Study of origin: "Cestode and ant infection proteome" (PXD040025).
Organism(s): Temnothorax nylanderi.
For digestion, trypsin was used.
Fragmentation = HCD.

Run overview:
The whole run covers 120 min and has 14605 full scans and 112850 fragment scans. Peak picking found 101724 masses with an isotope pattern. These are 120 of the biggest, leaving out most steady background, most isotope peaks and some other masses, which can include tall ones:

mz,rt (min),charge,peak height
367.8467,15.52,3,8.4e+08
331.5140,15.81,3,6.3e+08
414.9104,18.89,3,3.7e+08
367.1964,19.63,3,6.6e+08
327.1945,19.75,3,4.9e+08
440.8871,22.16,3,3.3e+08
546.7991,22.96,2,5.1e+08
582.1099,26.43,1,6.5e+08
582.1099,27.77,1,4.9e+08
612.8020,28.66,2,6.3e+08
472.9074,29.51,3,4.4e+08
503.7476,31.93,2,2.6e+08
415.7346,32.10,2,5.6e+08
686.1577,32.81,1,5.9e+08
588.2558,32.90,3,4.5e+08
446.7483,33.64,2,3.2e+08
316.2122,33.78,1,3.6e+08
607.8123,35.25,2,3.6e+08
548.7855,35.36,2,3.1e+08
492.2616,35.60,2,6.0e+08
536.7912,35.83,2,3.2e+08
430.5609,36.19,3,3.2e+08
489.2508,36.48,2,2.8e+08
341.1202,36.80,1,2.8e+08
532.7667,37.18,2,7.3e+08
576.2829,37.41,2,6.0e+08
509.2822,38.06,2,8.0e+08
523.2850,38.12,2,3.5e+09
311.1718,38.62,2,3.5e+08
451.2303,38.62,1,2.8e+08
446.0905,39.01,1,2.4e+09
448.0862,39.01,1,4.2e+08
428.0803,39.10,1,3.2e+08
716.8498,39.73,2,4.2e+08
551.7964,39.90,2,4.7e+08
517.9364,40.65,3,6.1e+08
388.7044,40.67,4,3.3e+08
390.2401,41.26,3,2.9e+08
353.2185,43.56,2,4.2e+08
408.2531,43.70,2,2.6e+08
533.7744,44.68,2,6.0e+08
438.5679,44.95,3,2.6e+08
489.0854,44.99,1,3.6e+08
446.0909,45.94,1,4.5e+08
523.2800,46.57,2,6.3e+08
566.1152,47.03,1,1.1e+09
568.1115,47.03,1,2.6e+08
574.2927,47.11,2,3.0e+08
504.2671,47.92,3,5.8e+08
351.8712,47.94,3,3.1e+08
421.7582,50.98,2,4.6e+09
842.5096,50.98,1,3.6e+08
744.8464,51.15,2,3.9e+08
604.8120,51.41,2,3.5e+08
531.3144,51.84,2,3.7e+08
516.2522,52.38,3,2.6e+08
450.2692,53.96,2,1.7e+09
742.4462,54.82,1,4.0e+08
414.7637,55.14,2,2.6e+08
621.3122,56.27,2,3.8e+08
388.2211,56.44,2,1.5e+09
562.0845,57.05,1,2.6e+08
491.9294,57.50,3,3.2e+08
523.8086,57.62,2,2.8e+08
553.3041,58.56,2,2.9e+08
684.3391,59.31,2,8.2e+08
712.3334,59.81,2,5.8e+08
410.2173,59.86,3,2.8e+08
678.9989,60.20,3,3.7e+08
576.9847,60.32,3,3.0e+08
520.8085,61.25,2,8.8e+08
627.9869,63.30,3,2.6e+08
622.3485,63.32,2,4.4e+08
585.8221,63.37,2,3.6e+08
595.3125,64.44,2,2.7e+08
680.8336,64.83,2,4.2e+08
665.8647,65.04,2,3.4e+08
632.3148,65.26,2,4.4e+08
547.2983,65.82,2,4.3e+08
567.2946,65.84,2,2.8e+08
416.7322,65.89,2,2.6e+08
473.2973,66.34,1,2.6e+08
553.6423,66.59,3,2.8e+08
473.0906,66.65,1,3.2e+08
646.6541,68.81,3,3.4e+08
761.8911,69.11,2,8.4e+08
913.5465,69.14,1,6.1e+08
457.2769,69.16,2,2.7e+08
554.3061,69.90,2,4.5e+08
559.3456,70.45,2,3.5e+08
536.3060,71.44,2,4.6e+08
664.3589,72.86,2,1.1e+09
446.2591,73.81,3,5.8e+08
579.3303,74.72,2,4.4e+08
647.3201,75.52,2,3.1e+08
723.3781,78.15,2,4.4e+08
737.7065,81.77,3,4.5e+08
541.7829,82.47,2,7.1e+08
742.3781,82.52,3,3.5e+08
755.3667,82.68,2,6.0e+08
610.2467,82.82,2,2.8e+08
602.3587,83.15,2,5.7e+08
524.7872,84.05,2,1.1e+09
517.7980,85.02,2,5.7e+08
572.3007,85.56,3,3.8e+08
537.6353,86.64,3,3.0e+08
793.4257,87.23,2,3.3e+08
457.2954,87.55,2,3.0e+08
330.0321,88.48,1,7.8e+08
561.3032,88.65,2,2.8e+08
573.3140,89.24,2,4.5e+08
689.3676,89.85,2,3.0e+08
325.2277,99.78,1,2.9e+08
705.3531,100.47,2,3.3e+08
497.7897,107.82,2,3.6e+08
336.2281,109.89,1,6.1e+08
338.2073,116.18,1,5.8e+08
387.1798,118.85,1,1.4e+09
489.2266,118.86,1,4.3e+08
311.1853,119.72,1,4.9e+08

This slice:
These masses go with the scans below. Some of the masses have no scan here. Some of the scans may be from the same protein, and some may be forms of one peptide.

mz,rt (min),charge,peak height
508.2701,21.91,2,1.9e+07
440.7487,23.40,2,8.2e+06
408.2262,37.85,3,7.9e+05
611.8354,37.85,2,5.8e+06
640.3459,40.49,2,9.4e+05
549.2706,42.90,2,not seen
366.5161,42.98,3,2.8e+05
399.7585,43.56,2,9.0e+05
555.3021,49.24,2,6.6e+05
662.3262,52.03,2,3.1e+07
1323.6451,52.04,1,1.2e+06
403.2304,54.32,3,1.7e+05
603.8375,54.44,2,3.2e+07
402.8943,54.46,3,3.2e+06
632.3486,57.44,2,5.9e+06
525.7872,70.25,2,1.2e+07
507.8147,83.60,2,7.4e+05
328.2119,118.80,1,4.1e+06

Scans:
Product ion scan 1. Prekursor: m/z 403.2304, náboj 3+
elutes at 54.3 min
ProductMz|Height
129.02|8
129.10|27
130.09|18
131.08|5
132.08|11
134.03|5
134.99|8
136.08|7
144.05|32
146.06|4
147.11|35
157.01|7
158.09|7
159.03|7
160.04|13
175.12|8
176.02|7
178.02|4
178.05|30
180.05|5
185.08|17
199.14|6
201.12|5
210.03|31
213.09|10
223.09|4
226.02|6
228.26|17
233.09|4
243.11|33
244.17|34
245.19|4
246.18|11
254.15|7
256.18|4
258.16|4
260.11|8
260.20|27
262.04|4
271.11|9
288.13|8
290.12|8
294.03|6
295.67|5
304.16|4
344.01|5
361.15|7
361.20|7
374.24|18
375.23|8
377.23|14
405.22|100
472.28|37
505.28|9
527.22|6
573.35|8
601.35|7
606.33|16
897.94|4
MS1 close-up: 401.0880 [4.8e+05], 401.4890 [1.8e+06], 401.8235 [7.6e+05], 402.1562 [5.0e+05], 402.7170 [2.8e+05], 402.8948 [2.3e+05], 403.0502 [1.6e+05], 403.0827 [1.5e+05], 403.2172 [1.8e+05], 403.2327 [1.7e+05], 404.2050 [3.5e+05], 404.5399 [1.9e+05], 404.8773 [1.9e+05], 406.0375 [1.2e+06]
Interpretation: RTFPVTMGAVK isolated at M+1
Match confidence: 99%
Could also be: none in contention
From: Vitellogenin-2-like (LOC112466671, A0A6J1R8W1, Temnothorax curvispinosus)
What each peak is: 129.10 (y1-18), 130.09 (y1-17), 147.11 (y1), 246.18 (y2), 258.16 (b2), 260.11 (internal MGA), 290.12 (internal TMG), 361.15 (internal TMGA), 374.24 (y4), 377.23 (a3), 405.22 (b3), 505.28 (y5), 573.35 (a5), 601.35 (b5), 606.33 (y6)

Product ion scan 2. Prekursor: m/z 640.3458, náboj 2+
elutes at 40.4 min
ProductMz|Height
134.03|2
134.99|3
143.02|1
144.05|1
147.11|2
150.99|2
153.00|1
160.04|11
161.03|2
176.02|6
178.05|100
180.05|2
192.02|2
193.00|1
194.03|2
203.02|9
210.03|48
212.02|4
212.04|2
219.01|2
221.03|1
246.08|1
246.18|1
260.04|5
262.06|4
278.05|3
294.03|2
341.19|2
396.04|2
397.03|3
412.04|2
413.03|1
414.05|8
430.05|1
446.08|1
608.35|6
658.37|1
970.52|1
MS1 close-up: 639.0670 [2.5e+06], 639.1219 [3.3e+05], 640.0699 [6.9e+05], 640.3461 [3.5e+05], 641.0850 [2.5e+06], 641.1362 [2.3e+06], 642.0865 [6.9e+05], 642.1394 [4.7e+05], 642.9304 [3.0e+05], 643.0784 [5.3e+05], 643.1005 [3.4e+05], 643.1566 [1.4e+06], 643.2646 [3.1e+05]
Interpretation: (cam)-RTFPVTM(ox)GAVK
Match confidence: 30%
Could also be: other (70%)
From: Vitellogenin-2-like (LOC112466671, A0A6J1R8W1, Temnothorax curvispinosus), if the peptide is right
What each peak is: 147.11 (y1), 246.18 (y2), 608.35 (precursor-64^2+), 658.37 (b5)

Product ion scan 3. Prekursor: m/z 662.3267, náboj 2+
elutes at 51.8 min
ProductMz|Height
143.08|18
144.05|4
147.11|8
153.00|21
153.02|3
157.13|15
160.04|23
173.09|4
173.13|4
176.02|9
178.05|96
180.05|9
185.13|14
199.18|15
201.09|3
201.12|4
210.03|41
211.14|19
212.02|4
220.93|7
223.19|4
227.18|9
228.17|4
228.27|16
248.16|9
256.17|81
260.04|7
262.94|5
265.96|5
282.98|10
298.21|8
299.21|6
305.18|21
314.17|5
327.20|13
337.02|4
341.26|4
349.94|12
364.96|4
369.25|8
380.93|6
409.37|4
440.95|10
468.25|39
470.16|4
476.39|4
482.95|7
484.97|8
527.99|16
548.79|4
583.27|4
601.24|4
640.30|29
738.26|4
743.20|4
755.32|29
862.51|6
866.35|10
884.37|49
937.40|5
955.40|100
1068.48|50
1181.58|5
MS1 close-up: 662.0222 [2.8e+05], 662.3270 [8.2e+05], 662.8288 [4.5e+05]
Interpretation: AAILAEDGDYGTK
Match confidence: 99%
Could also be: none in contention
From: Vitellogenin-2-like (LOC112466671, A0A6J1R8W1, Temnothorax curvispinosus)
What each peak is: 143.08 (b2), 147.11 (y1), 157.13 (internal AI-28), 173.09 (internal AE-28), 185.13 (internal AI), 199.18 (internal IL-28), 201.09 (internal AE), 227.18 (internal IL), 228.17 (a3), 248.16 (y2), 256.17 (b3), 298.21 (internal AIL), 305.18 (y3), 341.26 (a4), 369.25 (b4), 468.25 (y4), 583.27 (y5), 640.30 (y6), 755.32 (y7), 866.35 (y8-18), 884.37 (y8), 937.40 (y9-18), 955.40 (y9), 1068.48 (y10), 1181.58 (y11)

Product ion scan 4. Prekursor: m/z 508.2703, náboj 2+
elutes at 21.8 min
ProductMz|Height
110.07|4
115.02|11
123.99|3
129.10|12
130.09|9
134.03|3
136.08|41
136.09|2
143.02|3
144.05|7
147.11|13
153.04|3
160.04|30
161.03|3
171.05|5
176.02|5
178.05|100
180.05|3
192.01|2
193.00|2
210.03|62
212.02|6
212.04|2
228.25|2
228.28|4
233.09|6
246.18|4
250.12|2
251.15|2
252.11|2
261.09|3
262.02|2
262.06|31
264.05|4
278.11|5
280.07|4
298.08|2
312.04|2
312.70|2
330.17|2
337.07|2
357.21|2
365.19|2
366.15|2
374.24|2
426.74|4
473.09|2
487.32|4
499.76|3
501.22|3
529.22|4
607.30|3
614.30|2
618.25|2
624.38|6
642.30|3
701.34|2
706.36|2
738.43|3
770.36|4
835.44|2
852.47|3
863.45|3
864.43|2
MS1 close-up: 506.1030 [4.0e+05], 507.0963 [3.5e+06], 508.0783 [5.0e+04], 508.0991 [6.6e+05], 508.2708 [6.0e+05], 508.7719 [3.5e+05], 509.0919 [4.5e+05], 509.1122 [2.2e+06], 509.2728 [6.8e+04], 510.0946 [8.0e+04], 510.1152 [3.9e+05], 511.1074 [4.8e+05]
Interpretation: YNNHLQVK
Match confidence: 99%
Could also be: none in contention
From: Vitellogenin-2-like (LOC112466671, A0A6J1R8W1, Temnothorax curvispinosus)
What each peak is: 110.07 (imm H), 129.10 (y1-18), 130.09 (y1-17), 136.08 (imm Y), 147.11 (y1), 246.18 (y2), 250.12 (a2), 261.09 (b2-17), 278.11 (b2), 312.70 (y5^2+), 357.21 (y3-17), 365.19 (internal NHL), 366.15 (internal NNH), 374.24 (y3), 426.74 (y7^2+), 487.32 (y4), 499.76 (precursor-17^2+), 501.22 (a4), 529.22 (b4), 624.38 (y5), 642.30 (b5), 738.43 (y6), 770.36 (b6), 835.44 (y7-17), 852.47 (y7)

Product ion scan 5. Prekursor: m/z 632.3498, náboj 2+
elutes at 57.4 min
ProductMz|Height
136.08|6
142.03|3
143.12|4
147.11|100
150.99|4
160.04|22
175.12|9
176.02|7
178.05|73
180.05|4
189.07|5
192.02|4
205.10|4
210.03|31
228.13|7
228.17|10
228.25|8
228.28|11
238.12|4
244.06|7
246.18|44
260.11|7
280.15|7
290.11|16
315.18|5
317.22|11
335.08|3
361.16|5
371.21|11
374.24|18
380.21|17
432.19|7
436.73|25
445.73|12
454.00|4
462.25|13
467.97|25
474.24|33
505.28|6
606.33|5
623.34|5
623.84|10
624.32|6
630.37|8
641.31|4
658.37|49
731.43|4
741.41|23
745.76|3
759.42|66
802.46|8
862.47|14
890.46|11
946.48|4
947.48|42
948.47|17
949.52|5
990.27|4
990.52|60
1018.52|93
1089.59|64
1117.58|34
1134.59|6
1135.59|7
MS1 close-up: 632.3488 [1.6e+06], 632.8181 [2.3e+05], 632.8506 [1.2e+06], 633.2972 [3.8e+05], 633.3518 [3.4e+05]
Interpretation: (cam)-RTFPVTMGAVK
Match confidence: 50%
Could also be: other (50%)
From: Vitellogenin-2-like (LOC112466671, A0A6J1R8W1, Temnothorax curvispinosus), if the peptide is right
What each peak is: 147.11 (y1), 189.07 (internal MG), 228.13 (internal GAV), 228.17 (y2-18), 246.18 (y2), 260.11 (internal MGA), 290.11 (internal TMG), 315.18 (b2), 317.22 (y3), 371.21 (b6-18^2+), 374.24 (y4), 380.21 (b6^2+), 436.73 (b7-18^2+), 445.73 (b7^2+), 462.25 (b3), 474.24 (b8^2+), 505.28 (y5), 606.33 (y6), 623.34 (precursor-18^2+), 623.84 (precursor-17^2+), 630.37 (a5), 658.37 (b5), 741.41 (b6-18), 759.42 (b6), 802.46 (y8), 862.47 (a7), 890.46 (b7), 947.48 (b8), 949.52 (y9), 990.52 (a9), 1018.52 (b9), 1089.59 (a10), 1117.58 (b10)

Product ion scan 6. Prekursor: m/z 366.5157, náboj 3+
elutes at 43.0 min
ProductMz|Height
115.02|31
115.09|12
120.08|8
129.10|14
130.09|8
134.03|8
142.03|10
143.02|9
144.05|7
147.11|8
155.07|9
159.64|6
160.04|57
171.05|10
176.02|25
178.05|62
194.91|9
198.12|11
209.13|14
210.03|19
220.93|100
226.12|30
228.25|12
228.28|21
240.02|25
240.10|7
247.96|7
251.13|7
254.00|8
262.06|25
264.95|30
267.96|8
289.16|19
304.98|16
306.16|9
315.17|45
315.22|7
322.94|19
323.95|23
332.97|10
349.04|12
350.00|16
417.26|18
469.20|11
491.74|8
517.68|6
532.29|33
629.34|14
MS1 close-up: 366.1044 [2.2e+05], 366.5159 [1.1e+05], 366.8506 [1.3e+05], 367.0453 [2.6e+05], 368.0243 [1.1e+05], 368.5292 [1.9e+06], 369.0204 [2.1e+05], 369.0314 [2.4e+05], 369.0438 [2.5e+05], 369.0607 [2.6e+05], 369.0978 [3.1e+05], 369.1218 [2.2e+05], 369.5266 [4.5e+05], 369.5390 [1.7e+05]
Interpretation: PQQDPDNRK
Match confidence: 98%
Could also be: none in contention
From: Vitellogenin-2-like (LOC112466671, A0A6J1R8W1, Temnothorax curvispinosus)
What each peak is: 129.10 (y1-18), 130.09 (y1-17), 147.11 (y1), 198.12 (a2), 209.13 (y3^2+), 226.12 (b2), 306.16 (y5-18^2+), 315.17 (y5^2+), 417.26 (y3), 469.20 (b4), 491.74 (y8-18^2+), 532.29 (y4), 629.34 (y5)

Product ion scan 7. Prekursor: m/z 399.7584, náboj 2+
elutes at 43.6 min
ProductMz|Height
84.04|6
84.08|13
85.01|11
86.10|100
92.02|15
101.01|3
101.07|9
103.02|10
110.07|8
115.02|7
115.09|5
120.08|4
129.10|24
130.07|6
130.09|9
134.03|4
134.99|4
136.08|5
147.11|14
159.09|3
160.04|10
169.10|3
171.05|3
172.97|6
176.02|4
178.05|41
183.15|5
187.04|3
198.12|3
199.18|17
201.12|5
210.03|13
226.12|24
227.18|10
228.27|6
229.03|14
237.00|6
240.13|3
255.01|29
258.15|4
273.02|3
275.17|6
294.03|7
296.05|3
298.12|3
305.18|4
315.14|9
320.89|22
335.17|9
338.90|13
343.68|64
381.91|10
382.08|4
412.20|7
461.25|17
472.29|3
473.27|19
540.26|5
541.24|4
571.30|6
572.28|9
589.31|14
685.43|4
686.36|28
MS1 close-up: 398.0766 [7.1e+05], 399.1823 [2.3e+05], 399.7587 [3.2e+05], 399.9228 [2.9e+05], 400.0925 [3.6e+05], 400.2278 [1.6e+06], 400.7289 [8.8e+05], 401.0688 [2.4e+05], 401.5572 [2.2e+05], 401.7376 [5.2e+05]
Interpretation: ILVPAGTK
Match confidence: 95%
Could also be: none in contention
From: Acetyltransferase component of pyruvate dehydrogenase complex (LOC112468595, A0A6J1RLV1, Temnothorax curvispinosus)
What each peak is: 84.08 (imm K-17), 86.10 (imm L/I), 129.10 (y1-18), 130.09 (y1-17), 147.11 (y1), 199.18 (a2), 226.12 (internal PAG), 227.18 (b2), 305.18 (y3), 473.27 (y5), 685.43 (y7)

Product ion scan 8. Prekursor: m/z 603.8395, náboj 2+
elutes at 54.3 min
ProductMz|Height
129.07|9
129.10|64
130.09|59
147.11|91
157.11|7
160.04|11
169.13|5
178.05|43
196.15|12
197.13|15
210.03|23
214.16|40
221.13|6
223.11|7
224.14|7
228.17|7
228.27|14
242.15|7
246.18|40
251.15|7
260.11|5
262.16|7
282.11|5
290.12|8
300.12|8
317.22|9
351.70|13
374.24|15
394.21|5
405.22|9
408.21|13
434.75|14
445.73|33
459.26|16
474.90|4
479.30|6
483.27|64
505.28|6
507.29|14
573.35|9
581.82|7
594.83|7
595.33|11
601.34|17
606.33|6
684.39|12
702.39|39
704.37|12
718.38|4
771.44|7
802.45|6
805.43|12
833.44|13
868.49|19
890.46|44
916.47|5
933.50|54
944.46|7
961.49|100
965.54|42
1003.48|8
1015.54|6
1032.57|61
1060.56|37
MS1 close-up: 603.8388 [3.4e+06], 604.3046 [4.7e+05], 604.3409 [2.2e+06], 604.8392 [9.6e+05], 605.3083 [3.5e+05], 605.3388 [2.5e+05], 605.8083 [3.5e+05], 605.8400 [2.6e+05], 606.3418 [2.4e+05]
Interpretation: RTFPVTMGAVK
Match confidence: 99%
Could also be: none in contention
From: Vitellogenin-2-like (LOC112466671, A0A6J1R8W1, Temnothorax curvispinosus)
What each peak is: 129.07 (internal GA), 129.10 (y1-18), 130.09 (y1-17), 147.11 (y1), 169.13 (internal PV-28), 197.13 (internal PV), 228.17 (y2-18), 246.18 (y2), 260.11 (internal MGA), 290.12 (internal TMG), 317.22 (y3), 351.70 (b6^2+), 374.24 (y4), 405.22 (b3), 408.21 (b7-18^2+), 445.73 (b8^2+), 505.28 (y5), 573.35 (a5), 594.83 (precursor-18^2+), 595.33 (precursor-17^2+), 601.34 (b5), 606.33 (y6), 684.39 (b6-18), 702.39 (b6), 802.45 (y8), 805.43 (a7), 833.44 (b7), 890.46 (b8), 933.50 (a9), 944.46 (b9-17), 961.49 (b9), 1032.57 (y10-18), 1060.56 (b10)
Looks chimeric with: QIPPAQLPNTK (2+, m/z 603.85): 242.15 (b2), 459.26 (y4), 507.29 (b5), 771.44 (y7), 868.49 (y8), 965.54 (y9)

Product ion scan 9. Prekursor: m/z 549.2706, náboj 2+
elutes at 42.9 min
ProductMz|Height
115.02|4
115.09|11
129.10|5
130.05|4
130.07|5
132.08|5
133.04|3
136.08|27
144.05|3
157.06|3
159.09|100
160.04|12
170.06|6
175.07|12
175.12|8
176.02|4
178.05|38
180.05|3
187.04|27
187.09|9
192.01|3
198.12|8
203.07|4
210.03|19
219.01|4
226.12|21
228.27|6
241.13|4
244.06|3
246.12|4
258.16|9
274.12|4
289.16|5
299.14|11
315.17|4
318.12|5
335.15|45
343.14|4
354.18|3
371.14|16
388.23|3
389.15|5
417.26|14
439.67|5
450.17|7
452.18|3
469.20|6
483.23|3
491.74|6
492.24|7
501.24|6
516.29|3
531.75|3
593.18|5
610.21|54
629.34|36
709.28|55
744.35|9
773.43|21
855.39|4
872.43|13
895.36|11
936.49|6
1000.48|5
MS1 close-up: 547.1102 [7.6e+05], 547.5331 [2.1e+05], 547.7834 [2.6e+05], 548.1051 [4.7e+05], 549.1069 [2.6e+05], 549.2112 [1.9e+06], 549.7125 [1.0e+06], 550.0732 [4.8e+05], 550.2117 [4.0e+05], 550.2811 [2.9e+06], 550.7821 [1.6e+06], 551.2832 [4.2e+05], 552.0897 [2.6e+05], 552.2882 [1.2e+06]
The same neutral mass as scan 6, at another charge and at about the same time. Shared peaks include scan 6's b2, b4, y3, y5 and y5^2+.
Interpretation: PQQDPDNRK
Match confidence: 99%
Could also be: none in contention
From: Vitellogenin-2-like (LOC112466671, A0A6J1R8W1, Temnothorax curvispinosus)
What each peak is: 129.10 (y1-18), 198.12 (a2), 226.12 (b2), 315.17 (y5^2+), 354.18 (b3), 417.26 (y3), 452.18 (b4-17), 469.20 (b4), 491.74 (y8-18^2+), 492.24 (y8-17^2+), 629.34 (y5), 744.35 (y6), 855.39 (y7-17), 872.43 (y7), 1000.48 (y8)

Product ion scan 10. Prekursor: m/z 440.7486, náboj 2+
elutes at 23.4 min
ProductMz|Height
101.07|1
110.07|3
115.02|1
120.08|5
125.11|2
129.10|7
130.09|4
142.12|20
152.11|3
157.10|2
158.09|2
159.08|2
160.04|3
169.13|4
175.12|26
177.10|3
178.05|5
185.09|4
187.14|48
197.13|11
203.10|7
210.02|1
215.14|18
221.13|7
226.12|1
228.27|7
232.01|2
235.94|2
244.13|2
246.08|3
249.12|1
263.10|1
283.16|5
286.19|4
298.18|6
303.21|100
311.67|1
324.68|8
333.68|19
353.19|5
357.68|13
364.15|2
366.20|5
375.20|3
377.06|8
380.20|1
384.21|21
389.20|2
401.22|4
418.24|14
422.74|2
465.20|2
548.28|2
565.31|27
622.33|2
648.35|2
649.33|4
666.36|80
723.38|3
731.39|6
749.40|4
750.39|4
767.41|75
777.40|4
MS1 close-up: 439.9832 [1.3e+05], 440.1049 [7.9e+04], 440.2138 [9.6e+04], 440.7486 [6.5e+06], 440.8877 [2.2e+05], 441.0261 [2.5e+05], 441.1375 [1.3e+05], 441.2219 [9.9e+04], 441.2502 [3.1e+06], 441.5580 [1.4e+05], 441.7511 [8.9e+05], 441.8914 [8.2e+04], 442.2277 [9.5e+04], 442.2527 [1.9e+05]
Interpretation: ITTFDKR
Match confidence: 99%
Could also be: none in contention
From: Vitellogenin-2-like (LOC112466671, A0A6J1R8W1, Temnothorax curvispinosus)
What each peak is: 120.08 (imm F), 158.09 (y1-17), 175.12 (y1), 185.09 (internal TT-18), 187.14 (a2), 197.13 (b2-18), 203.10 (internal TT), 215.14 (b2), 221.13 (internal TF-28), 244.13 (internal DK), 249.12 (internal TF), 263.10 (internal FD), 283.16 (y4^2+), 286.19 (y2-17), 298.18 (b3-18), 303.21 (y2), 324.68 (y5-18^2+), 333.68 (y5^2+), 364.15 (internal TFD), 375.20 (y6-18^2+), 384.21 (y6^2+), 401.22 (y3-17), 418.24 (y3), 465.20 (internal TTFD), 548.28 (y4-17), 565.31 (y4), 648.35 (y5-18), 649.33 (y5-17), 666.36 (y5), 749.40 (y6-18), 750.39 (y6-17), 767.41 (y6)

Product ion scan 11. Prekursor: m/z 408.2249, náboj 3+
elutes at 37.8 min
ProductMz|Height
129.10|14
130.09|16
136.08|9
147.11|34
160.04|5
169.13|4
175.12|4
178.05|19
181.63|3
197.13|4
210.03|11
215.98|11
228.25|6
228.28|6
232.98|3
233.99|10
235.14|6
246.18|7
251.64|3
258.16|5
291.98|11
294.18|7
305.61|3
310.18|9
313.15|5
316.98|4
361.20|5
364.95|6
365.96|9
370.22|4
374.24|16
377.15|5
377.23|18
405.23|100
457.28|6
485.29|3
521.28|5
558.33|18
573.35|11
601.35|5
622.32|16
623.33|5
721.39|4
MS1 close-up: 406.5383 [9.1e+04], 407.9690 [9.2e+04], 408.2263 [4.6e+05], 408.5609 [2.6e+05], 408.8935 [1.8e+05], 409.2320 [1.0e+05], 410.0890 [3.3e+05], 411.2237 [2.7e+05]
Compared with scan 8, the neutral mass is about 15.99 Da heavier. Recurring here: scan 8's b3, b5, y1, y2 and y4. Shifted by that mass: scan 8's y5 to 521.28.
Interpretation: RTFPVTM(ox)GAVK
Match confidence: 99%
Could also be: none in contention
From: Vitellogenin-2-like (LOC112466671, A0A6J1R8W1, Temnothorax curvispinosus)
What each peak is: 129.10 (y1-18), 130.09 (y1-17), 147.11 (y1), 169.13 (internal PV-28), 197.13 (internal PV), 246.18 (y2), 251.64 (b4^2+), 258.16 (b2), 361.20 (y7^2+), 374.24 (y4), 377.15 (internal TM(ox)GA), 377.23 (a3), 405.23 (b3), 457.28 (y5-64), 521.28 (y5), 558.33 (y6-64), 573.35 (a5), 601.35 (b5), 721.39 (y7)

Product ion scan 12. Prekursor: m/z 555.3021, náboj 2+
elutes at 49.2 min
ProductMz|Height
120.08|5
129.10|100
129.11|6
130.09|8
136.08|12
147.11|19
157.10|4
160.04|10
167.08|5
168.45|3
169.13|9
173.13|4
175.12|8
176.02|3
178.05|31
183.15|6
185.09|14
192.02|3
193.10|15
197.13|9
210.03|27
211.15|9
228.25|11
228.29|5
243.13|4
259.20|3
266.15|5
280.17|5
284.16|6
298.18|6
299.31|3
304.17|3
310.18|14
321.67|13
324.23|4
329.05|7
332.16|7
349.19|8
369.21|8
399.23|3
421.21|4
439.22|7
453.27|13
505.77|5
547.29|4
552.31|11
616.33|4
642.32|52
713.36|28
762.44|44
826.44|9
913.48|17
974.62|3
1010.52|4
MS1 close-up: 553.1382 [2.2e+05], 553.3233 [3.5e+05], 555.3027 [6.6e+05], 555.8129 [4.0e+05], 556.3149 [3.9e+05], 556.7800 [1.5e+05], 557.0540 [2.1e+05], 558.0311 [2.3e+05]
Interpretation: VPSIAPPSGER
Match confidence: 99%
Could also be: none in contention
From: Acetyltransferase component of pyruvate dehydrogenase complex (LOC112468595, A0A6J1RLV1, Temnothorax curvispinosus)
What each peak is: 129.11 (imm R), 169.13 (a2), 175.12 (y1), 197.13 (b2), 266.15 (b3-18), 280.17 (internal PSI-18), 284.16 (b3), 298.18 (internal PSI), 304.17 (y2), 321.67 (y6^2+), 369.21 (internal PSIA), 505.77 (y10^2+), 642.32 (y6), 713.36 (y7), 826.44 (y8), 913.48 (y9), 1010.52 (y10)

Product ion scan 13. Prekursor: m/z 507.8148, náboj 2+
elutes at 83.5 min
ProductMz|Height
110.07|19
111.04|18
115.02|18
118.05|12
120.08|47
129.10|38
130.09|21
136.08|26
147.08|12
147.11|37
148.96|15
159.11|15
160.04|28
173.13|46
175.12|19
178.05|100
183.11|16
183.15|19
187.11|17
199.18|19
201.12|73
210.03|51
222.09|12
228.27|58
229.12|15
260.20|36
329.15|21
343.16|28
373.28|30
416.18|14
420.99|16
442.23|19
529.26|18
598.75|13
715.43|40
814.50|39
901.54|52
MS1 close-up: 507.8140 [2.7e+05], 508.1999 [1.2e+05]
Interpretation: LSVNDIIIK
Match confidence: 99%
Could also be: none in contention
From: Acetyltransferase component of pyruvate dehydrogenase complex (LOC112468595, A0A6J1RLV1, Temnothorax curvispinosus)
What each peak is: 129.10 (y1-18), 130.09 (y1-17), 147.11 (y1), 173.13 (a2), 183.11 (b2-18), 201.12 (b2), 260.20 (y2), 329.15 (internal VND), 343.16 (internal NDI), 373.28 (y3), 416.18 (internal SVND), 529.26 (b5), 715.43 (y6), 814.50 (y7), 901.54 (y8)

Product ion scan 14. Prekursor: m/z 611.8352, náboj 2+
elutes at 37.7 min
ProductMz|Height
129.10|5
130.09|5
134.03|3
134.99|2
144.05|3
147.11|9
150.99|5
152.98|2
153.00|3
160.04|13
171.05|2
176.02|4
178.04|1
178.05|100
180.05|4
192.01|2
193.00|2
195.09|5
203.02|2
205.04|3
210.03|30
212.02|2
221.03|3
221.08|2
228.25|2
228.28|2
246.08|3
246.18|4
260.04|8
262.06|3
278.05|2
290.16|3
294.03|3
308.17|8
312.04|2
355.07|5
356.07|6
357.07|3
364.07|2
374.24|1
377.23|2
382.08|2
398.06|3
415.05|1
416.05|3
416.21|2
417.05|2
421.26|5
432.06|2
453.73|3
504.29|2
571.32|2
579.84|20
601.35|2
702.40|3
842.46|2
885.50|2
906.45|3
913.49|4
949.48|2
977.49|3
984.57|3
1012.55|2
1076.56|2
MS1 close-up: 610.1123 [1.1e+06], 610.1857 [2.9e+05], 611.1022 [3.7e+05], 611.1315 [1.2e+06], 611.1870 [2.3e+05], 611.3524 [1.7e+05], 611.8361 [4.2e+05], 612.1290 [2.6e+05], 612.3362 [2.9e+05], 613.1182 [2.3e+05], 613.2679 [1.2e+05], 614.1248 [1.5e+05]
Same neutral mass as scan 11, at another charge and at about the same time. Shared peaks include scan 11's b5, y1, y2 and y4.
Interpretation: RTFPVTM(ox)GAVK
Match confidence: 90%
Could also be: none in contention
From: Vitellogenin-2-like (LOC112466671, A0A6J1R8W1, Temnothorax curvispinosus)
What each peak is: 129.10 (y1-18), 130.09 (y1-17), 147.11 (y1), 246.18 (y2), 374.24 (y4), 377.23 (a3), 416.21 (b7-18^2+), 453.73 (b8^2+), 579.84 (precursor-64^2+), 601.35 (b5), 702.40 (b6), 842.46 (b8-64), 906.45 (b8), 913.49 (b9-64), 977.49 (b9), 1076.56 (b10)

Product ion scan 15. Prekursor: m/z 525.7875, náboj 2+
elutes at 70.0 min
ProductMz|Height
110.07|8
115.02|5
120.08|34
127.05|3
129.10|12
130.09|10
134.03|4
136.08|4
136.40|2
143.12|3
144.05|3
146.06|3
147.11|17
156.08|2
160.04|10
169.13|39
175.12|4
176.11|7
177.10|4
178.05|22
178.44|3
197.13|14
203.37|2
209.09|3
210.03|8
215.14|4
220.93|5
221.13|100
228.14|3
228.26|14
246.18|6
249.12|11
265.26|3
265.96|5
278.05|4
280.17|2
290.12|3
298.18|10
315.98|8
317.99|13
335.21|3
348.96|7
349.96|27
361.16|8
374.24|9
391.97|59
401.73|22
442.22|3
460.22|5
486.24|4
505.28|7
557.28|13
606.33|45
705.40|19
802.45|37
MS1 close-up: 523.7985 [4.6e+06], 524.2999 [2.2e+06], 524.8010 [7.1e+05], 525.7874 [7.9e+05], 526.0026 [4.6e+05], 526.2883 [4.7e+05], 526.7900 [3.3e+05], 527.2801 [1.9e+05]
Compared with scan 8, the neutral mass is about 156.10 Da lighter. Shared peaks include that scan's y1, y2, y4, y5, y6 and y8. Shifted by that mass: scan 8's b3 to 249.12 (b2 here).
Interpretation: TFPVTMGAVK
Match confidence: 99%
Could also be: none in contention
From: Vitellogenin-2-like (LOC112466671, A0A6J1R8W1, Temnothorax curvispinosus)
What each peak is: 120.08 (imm F), 129.10 (y1-18), 130.09 (y1-17), 147.11 (y1), 169.13 (internal PV-28), 197.13 (internal PV), 221.13 (a2), 246.18 (y2), 249.12 (b2), 280.17 (internal PVT-18), 290.12 (internal TMG), 298.18 (internal PVT), 361.16 (internal TMGA), 374.24 (y4), 401.73 (y8^2+), 505.28 (y5), 557.28 (internal PVTMGA), 606.33 (y6), 705.40 (y7), 802.45 (y8)

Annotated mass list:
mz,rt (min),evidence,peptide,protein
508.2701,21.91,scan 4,YNNHLQVK,Vitellogenin-2-like (A0A6J1R8W1)
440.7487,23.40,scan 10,ITTFDKR,Vitellogenin-2-like (A0A6J1R8W1)
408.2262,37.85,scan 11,RTFPVTM(ox)GAVK,Vitellogenin-2-like (A0A6J1R8W1)
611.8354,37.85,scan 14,RTFPVTM(ox)GAVK,Vitellogenin-2-like (A0A6J1R8W1)
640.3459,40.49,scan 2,(cam)-RTFPVTM(ox)GAVK (only a guess),"Vitellogenin-2-like (A0A6J1R8W1), if the peptide is right"
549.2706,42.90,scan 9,PQQDPDNRK,Vitellogenin-2-like (A0A6J1R8W1)
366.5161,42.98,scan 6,PQQDPDNRK,Vitellogenin-2-like (A0A6J1R8W1)
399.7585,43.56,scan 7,ILVPAGTK,Acetyltransferase component of pyruvate dehydrogenase complex (A0A6J1RLV1)
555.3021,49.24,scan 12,VPSIAPPSGER,Acetyltransferase component of pyruvate dehydrogenase complex (A0A6J1RLV1)
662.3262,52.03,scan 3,AAILAEDGDYGTK,Vitellogenin-2-like (A0A6J1R8W1)
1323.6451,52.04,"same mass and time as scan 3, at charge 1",AAILAEDGDYGTK,Vitellogenin-2-like (A0A6J1R8W1)
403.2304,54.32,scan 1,RTFPVTMGAVK isolated at M+1,Vitellogenin-2-like (A0A6J1R8W1)
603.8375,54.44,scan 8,RTFPVTMGAVK,Vitellogenin-2-like (A0A6J1R8W1)
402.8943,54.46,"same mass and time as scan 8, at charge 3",RTFPVTMGAVK,Vitellogenin-2-like (A0A6J1R8W1)
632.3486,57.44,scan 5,(cam)-RTFPVTMGAVK (uncertain),"Vitellogenin-2-like (A0A6J1R8W1), if the peptide is right"
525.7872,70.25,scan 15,TFPVTMGAVK,Vitellogenin-2-like (A0A6J1R8W1)
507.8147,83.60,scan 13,LSVNDIIIK,Acetyltransferase component of pyruvate dehydrogenase complex (A0A6J1RLV1)
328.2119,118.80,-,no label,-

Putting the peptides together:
- Scans 1, 3, 4, 6, 8, 9, 10, 11, 14 and 15: 6 peptides of Vitellogenin-2-like (LOC112466671, A0A6J1R8W1, Temnothorax curvispinosus). These scans cover residues 321-337, 345-353, 364-376 and 392-399 of its 670 residues. Scans 2 and 5 may belong here too.
- Scans 7, 12 and 13: 3 peptides of Acetyltransferase component of pyruvate dehydrogenase complex (LOC112468595, A0A6J1RLV1, Temnothorax curvispinosus). These scans cover residues 122-129, 189-199 and 308-316 of its 481 residues.